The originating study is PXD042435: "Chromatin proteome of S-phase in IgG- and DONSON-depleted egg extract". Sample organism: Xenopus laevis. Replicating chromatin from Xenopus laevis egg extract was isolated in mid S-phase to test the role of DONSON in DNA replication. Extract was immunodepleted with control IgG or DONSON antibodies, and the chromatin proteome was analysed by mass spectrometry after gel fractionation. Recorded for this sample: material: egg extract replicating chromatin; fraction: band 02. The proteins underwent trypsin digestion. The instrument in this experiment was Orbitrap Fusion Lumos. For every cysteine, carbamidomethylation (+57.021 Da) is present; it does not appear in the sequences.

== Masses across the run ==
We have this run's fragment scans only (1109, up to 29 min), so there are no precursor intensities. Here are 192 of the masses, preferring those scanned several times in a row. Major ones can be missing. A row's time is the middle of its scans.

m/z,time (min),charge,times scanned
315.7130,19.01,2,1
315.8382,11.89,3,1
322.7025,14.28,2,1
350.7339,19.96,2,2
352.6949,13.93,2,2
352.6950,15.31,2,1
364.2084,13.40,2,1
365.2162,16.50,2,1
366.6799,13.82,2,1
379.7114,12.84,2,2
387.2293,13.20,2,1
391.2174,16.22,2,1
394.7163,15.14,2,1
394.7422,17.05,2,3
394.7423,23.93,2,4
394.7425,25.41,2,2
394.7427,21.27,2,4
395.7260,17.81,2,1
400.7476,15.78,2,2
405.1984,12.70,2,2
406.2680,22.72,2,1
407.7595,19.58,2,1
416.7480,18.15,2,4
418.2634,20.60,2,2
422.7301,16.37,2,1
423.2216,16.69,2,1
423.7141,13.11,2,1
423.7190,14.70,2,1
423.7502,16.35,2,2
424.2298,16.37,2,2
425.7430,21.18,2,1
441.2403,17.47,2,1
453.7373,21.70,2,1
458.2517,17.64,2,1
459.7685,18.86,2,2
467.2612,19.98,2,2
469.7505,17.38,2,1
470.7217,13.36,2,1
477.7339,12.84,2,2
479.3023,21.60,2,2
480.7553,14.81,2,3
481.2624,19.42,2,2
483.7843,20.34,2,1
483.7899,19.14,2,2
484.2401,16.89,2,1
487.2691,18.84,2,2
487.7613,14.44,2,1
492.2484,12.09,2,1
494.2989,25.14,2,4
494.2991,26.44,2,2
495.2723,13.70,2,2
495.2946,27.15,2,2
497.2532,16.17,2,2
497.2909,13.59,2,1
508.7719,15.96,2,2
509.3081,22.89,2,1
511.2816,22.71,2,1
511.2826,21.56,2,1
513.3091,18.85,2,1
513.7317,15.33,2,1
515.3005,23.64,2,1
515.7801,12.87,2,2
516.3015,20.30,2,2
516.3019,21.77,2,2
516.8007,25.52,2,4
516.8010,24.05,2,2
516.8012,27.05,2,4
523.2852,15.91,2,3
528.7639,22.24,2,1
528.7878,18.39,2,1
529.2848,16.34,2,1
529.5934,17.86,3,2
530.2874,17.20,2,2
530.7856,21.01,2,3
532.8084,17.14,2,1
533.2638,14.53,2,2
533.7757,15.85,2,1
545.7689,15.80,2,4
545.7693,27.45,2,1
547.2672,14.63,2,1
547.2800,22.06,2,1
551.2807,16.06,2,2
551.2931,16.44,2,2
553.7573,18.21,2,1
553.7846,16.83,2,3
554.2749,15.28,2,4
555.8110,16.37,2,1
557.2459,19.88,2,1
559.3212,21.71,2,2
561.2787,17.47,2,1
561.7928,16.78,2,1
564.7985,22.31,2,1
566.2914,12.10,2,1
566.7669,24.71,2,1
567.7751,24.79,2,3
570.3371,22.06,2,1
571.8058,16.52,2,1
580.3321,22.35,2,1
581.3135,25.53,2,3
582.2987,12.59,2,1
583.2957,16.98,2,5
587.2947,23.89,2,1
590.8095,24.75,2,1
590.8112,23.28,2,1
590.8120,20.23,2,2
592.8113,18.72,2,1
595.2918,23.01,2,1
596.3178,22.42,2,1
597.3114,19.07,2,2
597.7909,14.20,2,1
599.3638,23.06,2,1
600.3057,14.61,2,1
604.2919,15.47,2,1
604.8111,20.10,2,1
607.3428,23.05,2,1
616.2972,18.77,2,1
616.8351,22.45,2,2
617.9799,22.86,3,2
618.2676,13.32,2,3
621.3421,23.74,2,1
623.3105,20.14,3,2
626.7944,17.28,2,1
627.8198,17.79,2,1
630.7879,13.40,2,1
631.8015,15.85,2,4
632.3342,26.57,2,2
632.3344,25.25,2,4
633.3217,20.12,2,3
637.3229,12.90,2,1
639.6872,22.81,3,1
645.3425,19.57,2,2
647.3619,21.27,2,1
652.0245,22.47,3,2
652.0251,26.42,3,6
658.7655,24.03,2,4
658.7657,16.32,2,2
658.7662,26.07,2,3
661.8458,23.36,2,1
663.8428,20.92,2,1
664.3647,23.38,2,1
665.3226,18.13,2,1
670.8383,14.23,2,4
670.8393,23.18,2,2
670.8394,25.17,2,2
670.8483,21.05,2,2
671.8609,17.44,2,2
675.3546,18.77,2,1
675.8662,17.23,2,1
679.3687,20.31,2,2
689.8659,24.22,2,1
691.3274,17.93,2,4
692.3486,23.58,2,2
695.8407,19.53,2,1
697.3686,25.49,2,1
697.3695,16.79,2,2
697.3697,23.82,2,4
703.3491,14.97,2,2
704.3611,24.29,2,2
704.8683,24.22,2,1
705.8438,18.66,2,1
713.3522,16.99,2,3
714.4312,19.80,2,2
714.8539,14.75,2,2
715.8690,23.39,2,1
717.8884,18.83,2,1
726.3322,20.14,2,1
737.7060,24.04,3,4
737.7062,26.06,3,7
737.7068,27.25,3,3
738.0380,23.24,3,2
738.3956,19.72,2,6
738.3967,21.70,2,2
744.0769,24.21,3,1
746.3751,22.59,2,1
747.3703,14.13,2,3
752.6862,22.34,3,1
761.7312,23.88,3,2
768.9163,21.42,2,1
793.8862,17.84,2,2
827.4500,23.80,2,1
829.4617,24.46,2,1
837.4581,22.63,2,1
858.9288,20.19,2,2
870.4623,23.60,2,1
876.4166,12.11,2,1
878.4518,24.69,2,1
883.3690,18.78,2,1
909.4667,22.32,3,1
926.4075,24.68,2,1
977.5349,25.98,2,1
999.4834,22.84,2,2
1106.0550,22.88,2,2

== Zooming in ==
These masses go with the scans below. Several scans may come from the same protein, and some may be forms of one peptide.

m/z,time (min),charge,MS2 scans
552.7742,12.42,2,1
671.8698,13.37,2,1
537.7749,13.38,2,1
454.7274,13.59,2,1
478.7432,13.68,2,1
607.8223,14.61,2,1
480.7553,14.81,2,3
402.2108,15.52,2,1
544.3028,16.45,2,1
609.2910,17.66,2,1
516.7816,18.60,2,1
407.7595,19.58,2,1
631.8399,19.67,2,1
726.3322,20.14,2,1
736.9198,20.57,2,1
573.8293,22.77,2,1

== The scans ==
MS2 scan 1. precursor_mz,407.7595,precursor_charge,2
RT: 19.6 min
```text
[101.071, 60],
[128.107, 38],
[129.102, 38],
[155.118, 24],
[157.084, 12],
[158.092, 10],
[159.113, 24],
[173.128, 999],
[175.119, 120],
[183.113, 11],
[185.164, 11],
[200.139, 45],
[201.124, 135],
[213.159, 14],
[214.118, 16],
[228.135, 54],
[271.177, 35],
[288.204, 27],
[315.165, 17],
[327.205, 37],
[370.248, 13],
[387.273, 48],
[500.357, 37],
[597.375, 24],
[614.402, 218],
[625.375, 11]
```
Match: TVNLVIR
Confidence: 99%
Fragment assignments:
m/z 158.092: y1-NH3+
m/z 173.128: a2+
m/z 175.119: y1+
m/z 183.113: b2-H2O+
m/z 185.164: LV-CO internal
m/z 200.139: NL-CO internal
m/z 201.124: b2+
m/z 213.159: LV internal
m/z 214.118: VN internal
m/z 228.135: NL internal
m/z 271.177: y2-NH3+
m/z 288.204: y2+
m/z 315.165: b3+
m/z 327.205: VNL internal
m/z 370.248: y3-NH3+
m/z 387.273: y3+
m/z 500.357: y4+
m/z 597.375: y5-NH3+
m/z 614.402: y5+

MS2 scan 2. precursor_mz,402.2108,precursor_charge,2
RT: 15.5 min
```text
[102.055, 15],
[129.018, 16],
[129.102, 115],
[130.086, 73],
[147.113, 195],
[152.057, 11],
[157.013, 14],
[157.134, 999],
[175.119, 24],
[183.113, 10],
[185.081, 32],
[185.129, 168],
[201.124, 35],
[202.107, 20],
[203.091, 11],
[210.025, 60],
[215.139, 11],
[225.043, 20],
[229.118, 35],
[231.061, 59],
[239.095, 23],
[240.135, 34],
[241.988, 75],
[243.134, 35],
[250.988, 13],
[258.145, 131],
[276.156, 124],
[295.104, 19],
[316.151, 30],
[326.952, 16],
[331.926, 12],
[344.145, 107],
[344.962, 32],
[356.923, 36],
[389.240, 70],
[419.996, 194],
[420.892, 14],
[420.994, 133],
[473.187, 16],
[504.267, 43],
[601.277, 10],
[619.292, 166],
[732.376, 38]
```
Match: ALDDLEK
Confidence: 99%
Fragment assignments:
m/z 102.055: imm. E
m/z 129.102: y1-H2O+
m/z 130.086: y1-NH3+
m/z 147.113: y1+
m/z 157.134: a2+
m/z 185.129: b2+
m/z 201.124: LD-CO internal
m/z 215.139: LE-CO internal
m/z 229.118: LD internal
m/z 231.061: DD internal
m/z 243.134: LE internal
m/z 258.145: y2-H2O+
m/z 276.156: y2+
m/z 344.145: LDD internal
m/z 389.240: y3+
m/z 473.187: DDLE internal
m/z 504.267: y4+
m/z 601.277: y5-H2O+
m/z 619.292: y5+
m/z 732.376: y6+

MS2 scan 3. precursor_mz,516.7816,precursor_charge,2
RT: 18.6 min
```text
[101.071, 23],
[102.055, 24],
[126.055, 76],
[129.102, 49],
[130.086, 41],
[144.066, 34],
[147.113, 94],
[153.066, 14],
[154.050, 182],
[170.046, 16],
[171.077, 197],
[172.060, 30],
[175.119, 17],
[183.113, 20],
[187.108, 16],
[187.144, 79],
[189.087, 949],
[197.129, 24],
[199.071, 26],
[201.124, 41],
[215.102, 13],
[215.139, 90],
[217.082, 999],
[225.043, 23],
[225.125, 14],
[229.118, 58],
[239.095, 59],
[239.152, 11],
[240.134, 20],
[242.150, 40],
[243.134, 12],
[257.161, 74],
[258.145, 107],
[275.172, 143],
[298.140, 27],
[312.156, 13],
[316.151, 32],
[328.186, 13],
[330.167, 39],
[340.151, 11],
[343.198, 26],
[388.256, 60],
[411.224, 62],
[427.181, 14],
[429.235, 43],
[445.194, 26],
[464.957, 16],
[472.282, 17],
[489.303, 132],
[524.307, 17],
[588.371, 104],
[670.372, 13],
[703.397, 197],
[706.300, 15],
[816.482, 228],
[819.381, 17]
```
Match: SELDVTLQK
Confidence: 99%
Fragment assignments:
m/z 101.071: imm. Q
m/z 102.055: imm. E
m/z 129.102: y1-H2O+
m/z 130.086: y1-NH3+
m/z 147.113: y1+
m/z 183.113: VT-H2O internal
m/z 187.108: DV-CO internal
m/z 187.144: TL-CO internal
m/z 189.087: a2+
m/z 197.129: TL-H2O internal
m/z 199.071: b2-H2O+
m/z 201.124: VT internal
m/z 215.102: DV internal
m/z 215.139: TL internal
m/z 217.082: b2+
m/z 225.125: EL-H2O internal
m/z 229.118: LD internal
m/z 242.150: LQ internal
m/z 243.134: EL internal
m/z 257.161: y2-H2O+
m/z 258.145: y2-NH3+
m/z 275.172: y2+
m/z 298.140: DVT-H2O internal
m/z 312.156: b3-H2O+
m/z 316.151: DVT internal
m/z 328.186: LDV internal
m/z 330.167: b3+
m/z 343.198: y6-H2O++
m/z 388.256: y3+
m/z 427.181: b4-H2O+
m/z 429.235: LDVT internal
m/z 445.194: b4+
m/z 472.282: y4-NH3+
m/z 489.303: y4+
m/z 588.371: y5+
m/z 703.397: y6+
m/z 816.482: y7+

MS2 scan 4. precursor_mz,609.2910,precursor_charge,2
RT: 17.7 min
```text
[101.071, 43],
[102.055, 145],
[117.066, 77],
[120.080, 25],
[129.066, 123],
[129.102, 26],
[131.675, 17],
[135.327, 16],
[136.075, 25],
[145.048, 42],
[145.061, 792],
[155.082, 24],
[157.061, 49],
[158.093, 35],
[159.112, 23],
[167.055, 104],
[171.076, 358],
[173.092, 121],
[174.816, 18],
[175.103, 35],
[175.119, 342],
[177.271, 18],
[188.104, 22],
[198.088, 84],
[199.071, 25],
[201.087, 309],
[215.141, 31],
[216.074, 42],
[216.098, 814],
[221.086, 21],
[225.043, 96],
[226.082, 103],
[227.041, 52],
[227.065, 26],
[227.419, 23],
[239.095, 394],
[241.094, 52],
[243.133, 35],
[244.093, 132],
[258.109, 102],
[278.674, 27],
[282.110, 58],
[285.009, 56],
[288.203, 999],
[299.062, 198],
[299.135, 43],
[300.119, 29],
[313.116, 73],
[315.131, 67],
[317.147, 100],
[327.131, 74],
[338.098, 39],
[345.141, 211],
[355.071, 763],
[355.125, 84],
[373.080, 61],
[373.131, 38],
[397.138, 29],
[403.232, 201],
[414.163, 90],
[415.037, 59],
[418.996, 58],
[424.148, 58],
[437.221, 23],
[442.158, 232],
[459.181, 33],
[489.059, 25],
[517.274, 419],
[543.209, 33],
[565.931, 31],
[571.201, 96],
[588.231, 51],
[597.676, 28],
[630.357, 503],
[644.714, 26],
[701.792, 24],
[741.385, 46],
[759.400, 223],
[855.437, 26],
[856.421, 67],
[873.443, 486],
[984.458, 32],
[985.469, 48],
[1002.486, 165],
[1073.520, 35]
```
Match: SGAENELNDLR
Confidence: 99%
Fragment assignments:
m/z 101.071: GA-CO internal
m/z 102.055: imm. E
m/z 117.066: a2+
m/z 129.066: GA internal
m/z 145.061: b2+
m/z 158.093: y1-NH3+
m/z 173.092: AE-CO internal
m/z 175.119: y1+
m/z 188.104: a3+
m/z 198.088: b3-H2O+
m/z 201.087: AE internal
m/z 215.141: EL-CO internal
m/z 216.098: b3+
m/z 226.082: EN-H2O internal
m/z 243.133: EL internal
m/z 244.093: EN internal
m/z 258.109: GAE internal
m/z 288.203: y2+
m/z 315.131: AEN internal
m/z 317.147: a4+
m/z 327.131: b4-H2O+
m/z 345.141: b4+
m/z 403.232: y3+
m/z 437.221: y7++
m/z 442.158: b5-NH3+
m/z 459.181: b5+
m/z 517.274: y4+
m/z 571.201: b6-NH3+
m/z 588.231: b6+
m/z 630.357: y5+
m/z 741.385: y6-H2O+
m/z 759.400: y6+
m/z 855.437: y7-H2O+
m/z 856.421: y7-NH3+
m/z 873.443: y7+
m/z 1002.486: y8+
m/z 1073.520: y9+

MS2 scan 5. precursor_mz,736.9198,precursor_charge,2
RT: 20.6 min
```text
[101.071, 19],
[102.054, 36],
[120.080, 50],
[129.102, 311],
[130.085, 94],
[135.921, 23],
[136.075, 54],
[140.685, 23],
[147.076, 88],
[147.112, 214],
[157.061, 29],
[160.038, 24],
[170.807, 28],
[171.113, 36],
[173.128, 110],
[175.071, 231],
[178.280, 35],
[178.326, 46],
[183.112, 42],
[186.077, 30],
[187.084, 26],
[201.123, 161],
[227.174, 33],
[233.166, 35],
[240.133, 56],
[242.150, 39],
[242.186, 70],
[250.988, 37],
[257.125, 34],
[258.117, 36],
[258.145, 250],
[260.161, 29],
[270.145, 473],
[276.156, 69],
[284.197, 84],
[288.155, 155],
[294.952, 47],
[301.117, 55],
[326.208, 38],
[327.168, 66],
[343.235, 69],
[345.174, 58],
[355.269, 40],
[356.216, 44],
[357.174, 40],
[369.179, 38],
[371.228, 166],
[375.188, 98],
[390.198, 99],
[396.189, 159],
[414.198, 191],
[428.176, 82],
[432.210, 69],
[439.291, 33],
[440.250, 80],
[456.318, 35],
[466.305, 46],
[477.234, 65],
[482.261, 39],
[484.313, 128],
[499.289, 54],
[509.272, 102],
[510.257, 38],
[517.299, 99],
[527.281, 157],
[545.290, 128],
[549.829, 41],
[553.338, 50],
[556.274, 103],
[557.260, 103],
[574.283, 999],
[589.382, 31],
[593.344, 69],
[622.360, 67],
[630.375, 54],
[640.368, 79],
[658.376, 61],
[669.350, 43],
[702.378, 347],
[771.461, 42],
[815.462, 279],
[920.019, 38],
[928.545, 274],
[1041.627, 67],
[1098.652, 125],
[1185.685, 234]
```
Match: SSISGLLLKPSNEK
Confidence: 99%
Fragment assignments:
m/z 102.054: imm. E
m/z 129.102: y1-H2O+
m/z 130.085: y1-NH3+
m/z 147.076: a2+
m/z 147.112: y1+
m/z 157.061: b2-H2O+
m/z 171.113: GL internal
m/z 173.128: SI-CO internal
m/z 175.071: b2+
m/z 183.112: SI-H2O internal
m/z 201.123: SI internal
m/z 227.174: LL internal
m/z 242.186: LK internal
m/z 258.145: y2-H2O+
m/z 260.161: a3+
m/z 270.145: b3-H2O+
m/z 276.156: y2+
m/z 284.197: GLL internal
m/z 288.155: b3+
m/z 345.174: SISG internal
m/z 355.269: LLK internal
m/z 357.174: b4-H2O+
m/z 371.228: ISGL internal
m/z 375.188: b4+
m/z 390.198: y3+
m/z 414.198: b5-H2O+
m/z 428.176: PSNE internal
m/z 432.210: b5+
m/z 477.234: y4+
m/z 517.299: a6+
m/z 527.281: b6-H2O+
m/z 545.290: b6+
m/z 549.829: y10++
m/z 556.274: y5-H2O+
m/z 557.260: y5-NH3+
m/z 574.283: y5+
m/z 593.344: y11++
m/z 640.368: b7-H2O+
m/z 658.376: b7+
m/z 702.378: y6+
m/z 771.461: b8+
m/z 815.462: y7+
m/z 928.545: y8+
m/z 1041.627: y9+
m/z 1098.652: y10+
m/z 1185.685: y11+

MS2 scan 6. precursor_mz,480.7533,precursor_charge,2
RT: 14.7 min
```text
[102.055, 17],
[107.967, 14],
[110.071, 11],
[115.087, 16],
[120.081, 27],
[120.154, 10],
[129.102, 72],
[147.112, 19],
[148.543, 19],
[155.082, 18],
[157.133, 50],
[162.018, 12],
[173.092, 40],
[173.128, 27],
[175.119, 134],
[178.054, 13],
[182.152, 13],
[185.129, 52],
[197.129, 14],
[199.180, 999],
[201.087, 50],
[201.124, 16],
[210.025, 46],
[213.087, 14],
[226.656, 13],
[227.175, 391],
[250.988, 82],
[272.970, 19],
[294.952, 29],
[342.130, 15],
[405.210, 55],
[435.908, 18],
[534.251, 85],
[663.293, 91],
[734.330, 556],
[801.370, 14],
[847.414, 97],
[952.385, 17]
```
Match: LLAEETER
Confidence: 99%
Fragment assignments:
m/z 102.055: imm. E
m/z 157.133: LA-CO internal
m/z 173.092: AE-CO internal
m/z 175.119: y1+
m/z 185.129: LA internal
m/z 199.180: a2+
m/z 201.087: AE internal
m/z 227.175: b2+
m/z 405.210: y3+
m/z 534.251: y4+
m/z 663.293: y5+
m/z 734.330: y6+
m/z 847.414: y7+

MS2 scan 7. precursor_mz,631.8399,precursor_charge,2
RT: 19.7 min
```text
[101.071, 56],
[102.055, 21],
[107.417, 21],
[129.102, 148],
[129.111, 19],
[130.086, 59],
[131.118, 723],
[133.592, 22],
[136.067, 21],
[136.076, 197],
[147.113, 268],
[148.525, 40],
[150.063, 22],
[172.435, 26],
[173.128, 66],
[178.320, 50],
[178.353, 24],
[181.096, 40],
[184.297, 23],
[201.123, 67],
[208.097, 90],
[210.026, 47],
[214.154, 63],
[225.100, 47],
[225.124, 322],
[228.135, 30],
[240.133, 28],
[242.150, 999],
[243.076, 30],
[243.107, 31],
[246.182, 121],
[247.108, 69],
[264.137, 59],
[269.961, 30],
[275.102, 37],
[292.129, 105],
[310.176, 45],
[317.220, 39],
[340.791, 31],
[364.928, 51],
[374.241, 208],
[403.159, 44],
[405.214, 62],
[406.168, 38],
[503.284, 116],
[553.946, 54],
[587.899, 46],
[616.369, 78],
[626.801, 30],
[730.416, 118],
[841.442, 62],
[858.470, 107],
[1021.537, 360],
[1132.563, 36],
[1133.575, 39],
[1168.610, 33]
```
Match: LQYQNLEGAVK
Confidence: 99%
Fragment assignments:
m/z 101.071: imm. Q
m/z 102.055: imm. E
m/z 129.102: y1-H2O+
m/z 130.086: y1-NH3+
m/z 136.076: imm. Y
m/z 147.113: y1+
m/z 214.154: a2+
m/z 225.124: b2-NH3+
m/z 228.135: NL internal
m/z 242.150: b2+
m/z 246.182: y2+
m/z 264.137: QY-CO internal
m/z 292.129: QY internal
m/z 317.220: y3+
m/z 374.241: y4+
m/z 405.214: b3+
m/z 503.284: y5+
m/z 616.369: y6+
m/z 730.416: y7+
m/z 841.442: y8-NH3+
m/z 858.470: y8+
m/z 1021.537: y9+
m/z 1132.563: y10-NH3+
m/z 1133.575: y10-NH3+ 13C

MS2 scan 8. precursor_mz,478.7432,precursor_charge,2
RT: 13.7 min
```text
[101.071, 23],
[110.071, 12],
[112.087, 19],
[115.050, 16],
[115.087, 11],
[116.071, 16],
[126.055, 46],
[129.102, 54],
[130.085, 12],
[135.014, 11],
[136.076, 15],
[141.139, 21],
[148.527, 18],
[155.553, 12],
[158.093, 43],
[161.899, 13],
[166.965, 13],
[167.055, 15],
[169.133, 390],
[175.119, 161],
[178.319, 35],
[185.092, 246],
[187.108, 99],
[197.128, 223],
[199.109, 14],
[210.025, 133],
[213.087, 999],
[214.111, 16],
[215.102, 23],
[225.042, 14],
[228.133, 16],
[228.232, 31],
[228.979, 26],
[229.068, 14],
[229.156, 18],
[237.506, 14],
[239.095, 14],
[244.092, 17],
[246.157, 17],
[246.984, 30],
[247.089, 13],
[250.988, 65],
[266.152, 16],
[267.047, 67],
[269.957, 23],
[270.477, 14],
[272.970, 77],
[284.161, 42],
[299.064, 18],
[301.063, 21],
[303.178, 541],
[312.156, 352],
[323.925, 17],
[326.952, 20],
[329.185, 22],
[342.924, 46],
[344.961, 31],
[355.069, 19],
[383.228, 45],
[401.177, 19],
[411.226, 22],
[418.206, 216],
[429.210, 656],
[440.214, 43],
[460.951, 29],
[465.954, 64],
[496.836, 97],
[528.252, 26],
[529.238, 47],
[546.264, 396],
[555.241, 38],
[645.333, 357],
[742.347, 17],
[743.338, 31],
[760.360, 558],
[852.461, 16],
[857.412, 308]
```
Match: VPDVQDGAR
Confidence: 99%
Fragment assignments:
m/z 101.071: imm. Q
m/z 112.087: imm. R-NH3
m/z 158.093: y1-NH3+
m/z 169.133: a2+
m/z 175.119: y1+
m/z 185.092: PD-CO internal
m/z 187.108: DV-CO internal
m/z 197.128: b2+
m/z 213.087: PD internal
m/z 215.102: DV internal
m/z 228.133: VQ internal
m/z 244.092: QD internal
m/z 246.157: y2+
m/z 284.161: a3+
m/z 303.178: y3+
m/z 312.156: b3+
m/z 383.228: a4+
m/z 401.177: y4-NH3+
m/z 411.226: b4+
m/z 418.206: y4+
m/z 429.210: y8++
m/z 440.214: PDVQ internal
m/z 528.252: y5-H2O+
m/z 529.238: y5-NH3+
m/z 546.264: y5+
m/z 555.241: PDVQD internal
m/z 645.333: y6+
m/z 742.347: y7-H2O+
m/z 743.338: y7-NH3+
m/z 760.360: y7+
m/z 857.412: y8+

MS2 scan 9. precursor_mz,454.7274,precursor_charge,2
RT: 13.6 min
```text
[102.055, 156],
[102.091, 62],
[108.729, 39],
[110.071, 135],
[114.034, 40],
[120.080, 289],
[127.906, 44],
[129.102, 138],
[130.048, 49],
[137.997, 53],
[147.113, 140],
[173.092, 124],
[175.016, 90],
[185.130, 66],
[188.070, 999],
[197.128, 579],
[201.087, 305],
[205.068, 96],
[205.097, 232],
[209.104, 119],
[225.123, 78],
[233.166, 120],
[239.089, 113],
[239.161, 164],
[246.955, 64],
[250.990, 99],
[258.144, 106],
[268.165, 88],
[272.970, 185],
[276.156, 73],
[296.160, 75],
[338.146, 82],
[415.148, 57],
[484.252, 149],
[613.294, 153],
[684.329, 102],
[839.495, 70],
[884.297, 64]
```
Match: [-17.0265]-QLAEAHEK
Confidence: 90%
Fragment assignments:
m/z 102.055: imm. E
m/z 110.071: imm. H
m/z 129.102: y1-H2O+
m/z 147.113: y1+
m/z 197.128: a2+
m/z 225.123: b2+
m/z 258.144: y2-H2O+
m/z 268.165: a3+
m/z 276.156: y2+
m/z 296.160: b3+
m/z 338.146: EAH internal
m/z 484.252: y4+
m/z 613.294: y5+
m/z 684.329: y6+

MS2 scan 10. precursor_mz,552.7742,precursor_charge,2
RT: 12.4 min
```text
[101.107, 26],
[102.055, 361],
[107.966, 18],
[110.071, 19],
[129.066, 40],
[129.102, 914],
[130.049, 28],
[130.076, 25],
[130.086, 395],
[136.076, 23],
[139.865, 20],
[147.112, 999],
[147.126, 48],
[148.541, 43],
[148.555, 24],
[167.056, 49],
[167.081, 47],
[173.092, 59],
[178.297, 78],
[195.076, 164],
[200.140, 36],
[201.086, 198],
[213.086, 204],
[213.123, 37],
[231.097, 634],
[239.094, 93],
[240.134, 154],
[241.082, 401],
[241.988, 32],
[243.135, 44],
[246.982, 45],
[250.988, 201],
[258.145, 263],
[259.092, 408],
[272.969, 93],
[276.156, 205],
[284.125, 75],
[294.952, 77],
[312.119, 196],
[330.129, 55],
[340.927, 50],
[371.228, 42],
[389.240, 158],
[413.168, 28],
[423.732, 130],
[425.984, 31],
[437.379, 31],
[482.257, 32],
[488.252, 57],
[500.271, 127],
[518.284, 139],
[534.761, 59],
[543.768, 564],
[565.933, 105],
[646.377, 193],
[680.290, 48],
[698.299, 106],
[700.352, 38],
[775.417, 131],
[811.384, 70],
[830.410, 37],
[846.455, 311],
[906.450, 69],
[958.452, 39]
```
Match: EEAEKELEK
Confidence: 99%
Fragment assignments:
m/z 101.107: imm. K
m/z 102.055: a1+
m/z 129.102: y1-H2O+
m/z 130.086: y1-NH3+
m/z 147.112: y1+
m/z 173.092: EA-CO internal
m/z 201.086: EA internal
m/z 231.097: a2+
m/z 241.082: b2-H2O+
m/z 243.135: EL internal
m/z 258.145: y2-H2O+
m/z 259.092: b2+
m/z 276.156: y2+
m/z 312.119: b3-H2O+
m/z 330.129: b3+
m/z 371.228: y3-H2O+
m/z 389.240: y3+
m/z 423.732: y7++
m/z 488.252: y8++
m/z 500.271: y4-H2O+
m/z 518.284: y4+
m/z 543.768: p-H2O++
m/z 646.377: y5+
m/z 698.299: b6-H2O+
m/z 775.417: y6+
m/z 811.384: b7-H2O+
m/z 846.455: y7+

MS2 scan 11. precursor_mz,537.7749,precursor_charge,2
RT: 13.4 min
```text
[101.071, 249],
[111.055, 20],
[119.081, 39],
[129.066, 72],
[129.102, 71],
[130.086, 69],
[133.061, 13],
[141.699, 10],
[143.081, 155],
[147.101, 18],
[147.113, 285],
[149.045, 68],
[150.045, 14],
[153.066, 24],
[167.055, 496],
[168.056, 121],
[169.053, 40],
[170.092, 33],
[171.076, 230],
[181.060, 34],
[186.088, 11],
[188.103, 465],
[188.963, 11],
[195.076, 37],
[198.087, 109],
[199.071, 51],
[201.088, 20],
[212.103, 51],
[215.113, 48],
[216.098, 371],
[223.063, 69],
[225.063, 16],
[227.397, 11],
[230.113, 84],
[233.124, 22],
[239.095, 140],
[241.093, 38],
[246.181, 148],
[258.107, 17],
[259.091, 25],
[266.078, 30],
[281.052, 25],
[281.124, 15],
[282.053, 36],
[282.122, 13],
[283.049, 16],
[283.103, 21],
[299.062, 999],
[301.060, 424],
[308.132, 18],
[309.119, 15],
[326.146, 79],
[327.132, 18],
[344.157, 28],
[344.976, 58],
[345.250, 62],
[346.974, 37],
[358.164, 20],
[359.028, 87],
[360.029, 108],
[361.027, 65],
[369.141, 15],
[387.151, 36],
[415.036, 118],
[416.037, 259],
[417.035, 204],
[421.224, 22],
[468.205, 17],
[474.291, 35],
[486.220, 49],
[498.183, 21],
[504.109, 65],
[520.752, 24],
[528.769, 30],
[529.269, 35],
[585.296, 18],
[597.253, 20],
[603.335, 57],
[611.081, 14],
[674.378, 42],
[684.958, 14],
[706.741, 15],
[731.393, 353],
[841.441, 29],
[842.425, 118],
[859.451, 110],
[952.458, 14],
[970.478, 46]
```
Match: NTQGAEEVVK
Confidence: 99%
Fragment assignments:
m/z 101.071: imm. Q
m/z 129.102: y1-H2O+
m/z 130.086: y1-NH3+
m/z 147.113: y1+
m/z 188.103: a2+
m/z 198.087: b2-H2O+
m/z 199.071: b2-NH3+
m/z 216.098: b2+
m/z 246.181: y2+
m/z 258.107: GAE internal
m/z 326.146: b3-H2O+
m/z 327.132: b3-NH3+
m/z 344.157: b3+
m/z 345.250: y3+
m/z 358.164: EEV internal
m/z 387.151: GAEE internal
m/z 421.224: y8-H2O++
m/z 474.291: y4+
m/z 528.769: p-H2O++
m/z 529.269: p-H2O++ 13C
m/z 603.335: y5+
m/z 674.378: y6+
m/z 731.393: y7+
m/z 841.441: y8-H2O+
m/z 842.425: y8-NH3+
m/z 859.451: y8+

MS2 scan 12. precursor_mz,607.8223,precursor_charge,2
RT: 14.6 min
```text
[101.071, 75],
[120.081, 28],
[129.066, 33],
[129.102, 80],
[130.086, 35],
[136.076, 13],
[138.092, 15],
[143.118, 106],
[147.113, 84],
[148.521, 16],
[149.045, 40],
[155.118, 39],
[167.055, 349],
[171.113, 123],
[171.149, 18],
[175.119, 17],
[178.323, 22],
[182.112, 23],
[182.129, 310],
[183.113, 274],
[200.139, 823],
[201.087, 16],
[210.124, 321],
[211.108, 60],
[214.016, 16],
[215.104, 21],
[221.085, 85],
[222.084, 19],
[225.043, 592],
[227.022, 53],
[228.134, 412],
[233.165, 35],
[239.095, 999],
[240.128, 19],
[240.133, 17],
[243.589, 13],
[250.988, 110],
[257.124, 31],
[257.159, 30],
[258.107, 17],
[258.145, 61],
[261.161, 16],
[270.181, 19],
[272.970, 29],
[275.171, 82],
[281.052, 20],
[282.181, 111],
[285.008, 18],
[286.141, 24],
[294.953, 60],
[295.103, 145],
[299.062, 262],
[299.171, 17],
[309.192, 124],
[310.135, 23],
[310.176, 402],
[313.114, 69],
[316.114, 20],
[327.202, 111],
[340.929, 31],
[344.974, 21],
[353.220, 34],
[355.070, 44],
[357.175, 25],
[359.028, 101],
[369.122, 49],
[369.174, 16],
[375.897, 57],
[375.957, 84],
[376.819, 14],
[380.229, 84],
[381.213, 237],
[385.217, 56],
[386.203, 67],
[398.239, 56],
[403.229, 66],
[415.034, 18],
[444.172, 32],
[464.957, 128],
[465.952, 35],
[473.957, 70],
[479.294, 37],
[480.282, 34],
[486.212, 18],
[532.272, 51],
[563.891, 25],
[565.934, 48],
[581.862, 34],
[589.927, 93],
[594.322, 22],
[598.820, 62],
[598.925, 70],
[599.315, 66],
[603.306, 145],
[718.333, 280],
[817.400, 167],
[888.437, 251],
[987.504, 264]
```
Match: QVVAVDAEQQK
Confidence: 99%
Fragment assignments:
m/z 101.071: a1+
m/z 129.102: y1-H2O+
m/z 130.086: y1-NH3+
m/z 143.118: VA-CO internal
m/z 147.113: y1+
m/z 171.113: VA internal
m/z 200.139: a2+
m/z 201.087: AE internal
m/z 210.124: b2-H2O+
m/z 211.108: b2-NH3+
m/z 215.104: VD internal
m/z 228.134: b2+
m/z 257.124: QQ internal
m/z 257.159: y2-H2O+
m/z 258.107: EQ internal
m/z 258.145: y2-NH3+
m/z 270.181: VVA internal
m/z 275.171: y2+
m/z 286.141: AVD internal
m/z 309.192: b3-H2O+
m/z 310.176: b3-NH3+
m/z 316.114: DAE internal
m/z 327.202: b3+
m/z 357.175: AVDA internal
m/z 380.229: b4-H2O+
m/z 381.213: b4-NH3+
m/z 385.217: y3-H2O+
m/z 386.203: y3-NH3+
m/z 398.239: b4+
m/z 403.229: y3+
m/z 444.172: DAEQ internal
m/z 479.294: b5-H2O+
m/z 480.282: b5-NH3+
m/z 532.272: y4+
m/z 594.322: b6-H2O+
m/z 598.820: p-H2O++
m/z 599.315: p-NH3++
m/z 603.306: y5+
m/z 718.333: y6+
m/z 817.400: y7+
m/z 888.437: y8+
m/z 987.504: y9+

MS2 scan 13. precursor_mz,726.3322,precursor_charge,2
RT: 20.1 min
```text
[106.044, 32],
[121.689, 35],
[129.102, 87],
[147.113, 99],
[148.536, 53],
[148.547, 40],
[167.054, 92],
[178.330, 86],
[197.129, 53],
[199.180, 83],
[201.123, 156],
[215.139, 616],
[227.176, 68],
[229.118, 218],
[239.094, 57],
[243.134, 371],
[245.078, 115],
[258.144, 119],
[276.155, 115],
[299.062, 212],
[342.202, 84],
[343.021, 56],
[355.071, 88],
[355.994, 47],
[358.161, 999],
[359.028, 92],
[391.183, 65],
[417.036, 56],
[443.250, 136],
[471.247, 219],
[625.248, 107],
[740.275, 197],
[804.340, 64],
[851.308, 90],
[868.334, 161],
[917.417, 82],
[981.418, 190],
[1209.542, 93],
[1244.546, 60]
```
Match: LEDLLQDSM[+15.9949]DEK
Confidence: 99%
Fragment assignments:
m/z 129.102: y1-H2O+
m/z 147.113: y1+
m/z 199.180: LL-CO internal
m/z 201.123: DL-CO internal
m/z 215.139: a2+
m/z 227.176: LL internal
m/z 229.118: DL internal
m/z 243.134: b2+
m/z 245.078: ED internal
m/z 258.144: y2-H2O+
m/z 276.155: y2+
m/z 342.202: DLL internal
m/z 358.161: b3+
m/z 391.183: y3+
m/z 443.250: a4+
m/z 471.247: b4+
m/z 625.248: y5+
m/z 740.275: y6+
m/z 804.340: y7-CH4SO+
m/z 851.308: y7-NH3+
m/z 868.334: y7+
m/z 917.417: y8-CH4SO+
m/z 981.418: y8+

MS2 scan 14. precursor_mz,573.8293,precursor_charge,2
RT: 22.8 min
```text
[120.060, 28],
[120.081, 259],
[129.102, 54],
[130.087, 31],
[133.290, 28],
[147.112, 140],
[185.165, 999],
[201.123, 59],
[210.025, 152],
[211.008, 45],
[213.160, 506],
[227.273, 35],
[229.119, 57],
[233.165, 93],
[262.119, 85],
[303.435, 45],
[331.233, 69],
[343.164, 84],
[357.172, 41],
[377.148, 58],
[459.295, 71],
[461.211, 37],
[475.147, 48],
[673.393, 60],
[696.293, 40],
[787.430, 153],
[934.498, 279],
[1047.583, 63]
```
Match: VLFNDVQALK
Confidence: 99%
Fragment assignments:
m/z 120.081: imm. F
m/z 129.102: y1-H2O+
m/z 130.087: y1-NH3+
m/z 147.112: y1+
m/z 185.165: a2+
m/z 213.160: b2+
m/z 262.119: FN internal
m/z 331.233: y3+
m/z 343.164: DVQ internal
m/z 377.148: FND internal
m/z 459.295: y4+
m/z 673.393: y6+
m/z 787.430: y7+
m/z 934.498: y8+
m/z 1047.583: y9+

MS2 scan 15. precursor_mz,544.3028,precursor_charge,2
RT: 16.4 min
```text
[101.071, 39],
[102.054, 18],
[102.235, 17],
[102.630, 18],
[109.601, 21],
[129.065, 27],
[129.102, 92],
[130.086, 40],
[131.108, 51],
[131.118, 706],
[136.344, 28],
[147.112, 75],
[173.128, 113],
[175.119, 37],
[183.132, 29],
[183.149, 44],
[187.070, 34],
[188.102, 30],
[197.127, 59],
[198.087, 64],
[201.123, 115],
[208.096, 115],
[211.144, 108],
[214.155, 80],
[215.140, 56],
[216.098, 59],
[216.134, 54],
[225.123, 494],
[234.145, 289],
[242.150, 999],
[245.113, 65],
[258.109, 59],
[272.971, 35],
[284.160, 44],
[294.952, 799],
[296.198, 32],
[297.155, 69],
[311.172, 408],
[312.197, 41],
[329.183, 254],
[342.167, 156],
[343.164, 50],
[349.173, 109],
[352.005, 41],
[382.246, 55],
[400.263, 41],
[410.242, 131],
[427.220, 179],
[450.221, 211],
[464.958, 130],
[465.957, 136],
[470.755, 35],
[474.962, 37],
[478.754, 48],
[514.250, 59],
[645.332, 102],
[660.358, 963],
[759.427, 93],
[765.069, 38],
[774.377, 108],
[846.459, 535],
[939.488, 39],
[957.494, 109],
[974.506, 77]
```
Match: IQSVPITDSK
Confidence: 99%
Fragment assignments:
m/z 101.071: imm. Q
m/z 129.102: y1-H2O+
m/z 130.086: y1-NH3+
m/z 147.112: y1+
m/z 183.149: PI-CO internal
m/z 188.102: QS-CO internal
m/z 197.127: VP internal
m/z 198.087: QS-H2O internal
m/z 211.144: PI internal
m/z 214.155: a2+
m/z 215.140: IT internal
m/z 216.098: QS internal
m/z 216.134: y2-H2O+
m/z 225.123: b2-NH3+
m/z 234.145: y2+
m/z 242.150: b2+
m/z 284.160: SVP internal
m/z 311.172: b3-H2O+
m/z 329.183: b3+
m/z 349.173: y3+
m/z 410.242: b4-H2O+
m/z 427.220: PITD internal
m/z 450.221: y4+
m/z 478.754: y9-H2O++
m/z 514.250: PITDS internal
m/z 660.358: y6+
m/z 759.427: y7+
m/z 846.459: y8+
m/z 957.494: y9-NH3+

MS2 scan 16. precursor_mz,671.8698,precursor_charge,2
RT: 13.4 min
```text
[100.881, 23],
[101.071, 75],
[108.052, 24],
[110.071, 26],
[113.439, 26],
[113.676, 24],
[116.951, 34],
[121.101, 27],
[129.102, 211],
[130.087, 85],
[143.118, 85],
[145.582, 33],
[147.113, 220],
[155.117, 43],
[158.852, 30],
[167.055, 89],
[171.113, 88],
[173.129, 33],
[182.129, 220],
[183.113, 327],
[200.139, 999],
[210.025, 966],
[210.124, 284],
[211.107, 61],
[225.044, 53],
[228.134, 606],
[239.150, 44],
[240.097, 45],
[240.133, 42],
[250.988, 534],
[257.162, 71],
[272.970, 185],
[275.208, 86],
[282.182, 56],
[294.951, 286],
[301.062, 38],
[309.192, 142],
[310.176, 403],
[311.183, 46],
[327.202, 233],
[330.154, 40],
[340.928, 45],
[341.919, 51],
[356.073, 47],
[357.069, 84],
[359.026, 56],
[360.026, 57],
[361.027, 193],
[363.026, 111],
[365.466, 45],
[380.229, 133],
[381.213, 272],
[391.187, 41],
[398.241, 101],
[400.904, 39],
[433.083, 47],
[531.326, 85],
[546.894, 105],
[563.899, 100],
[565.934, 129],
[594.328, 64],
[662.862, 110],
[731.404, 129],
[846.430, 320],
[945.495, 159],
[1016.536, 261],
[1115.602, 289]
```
Compared with scan 12, the neutral mass is about 128.10 Da heavier. Recurring here: scan 12's b2+, b3+, b4+ and y1+. Moved by the same mass: scan 12's y3+ to 531.326 (y4+ here), y5+ to 731.404 (y6+ here), y6+ to 846.430 (y7+ here), y7+ to 945.495 (y8+ here), y8+ to 1016.536 (y9+ here).
Match: QVVAVDAEQQKK
Confidence: 99%
Fragment assignments:
m/z 101.071: a1+
m/z 129.102: y1-H2O+
m/z 130.087: y1-NH3+
m/z 143.118: VA-CO internal
m/z 147.113: y1+
m/z 171.113: VA internal
m/z 200.139: a2+
m/z 210.124: b2-H2O+
m/z 211.107: b2-NH3+
m/z 228.134: b2+
m/z 257.162: QK internal
m/z 275.208: y2+
m/z 309.192: b3-H2O+
m/z 310.176: b3-NH3+
m/z 327.202: b3+
m/z 380.229: b4-H2O+
m/z 381.213: b4-NH3+
m/z 398.241: b4+
m/z 531.326: y4+
m/z 594.328: b6-H2O+
m/z 662.862: p-H2O++
m/z 731.404: y6+
m/z 846.430: y7+
m/z 945.495: y8+
m/z 1016.536: y9+
m/z 1115.602: y10+

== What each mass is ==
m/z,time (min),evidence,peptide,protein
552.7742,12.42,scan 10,EEAEKELEK,plec.S
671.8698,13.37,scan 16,QVVAVDAEQQKK,plec.S
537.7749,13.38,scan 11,NTQGAEEVVK,plec.S
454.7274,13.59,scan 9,[-17.0265]-QLAEAHEK,plec.S
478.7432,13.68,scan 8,VPDVQDGAR,plec.S
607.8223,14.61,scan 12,QVVAVDAEQQK,plec.S
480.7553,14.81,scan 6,LLAEETER,plec.S
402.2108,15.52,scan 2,ALDDLEK,plec.S
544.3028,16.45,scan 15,IQSVPITDSK,plec.S
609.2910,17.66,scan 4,SGAENELNDLR,plec.S
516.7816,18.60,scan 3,SELDVTLQK,plec.S
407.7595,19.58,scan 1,TVNLVIR,plec.S
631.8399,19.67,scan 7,LQYQNLEGAVK,plec.S
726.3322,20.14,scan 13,LEDLLQDSM[+15.9949]DEK,plec.S
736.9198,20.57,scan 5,SSISGLLLKPSNEK,a variant or close relative of plec.S
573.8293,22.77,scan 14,VLFNDVQALK,plec.S

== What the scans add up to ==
- Scans 1, 2, 3, 4, 5, 6, 7, 8, 9, 10, 11, 12, 13, 14, 15 and 16: 16 peptides of Plectin isoform X1 (plec.S, A0A8J1L4U2) or of its close relatives.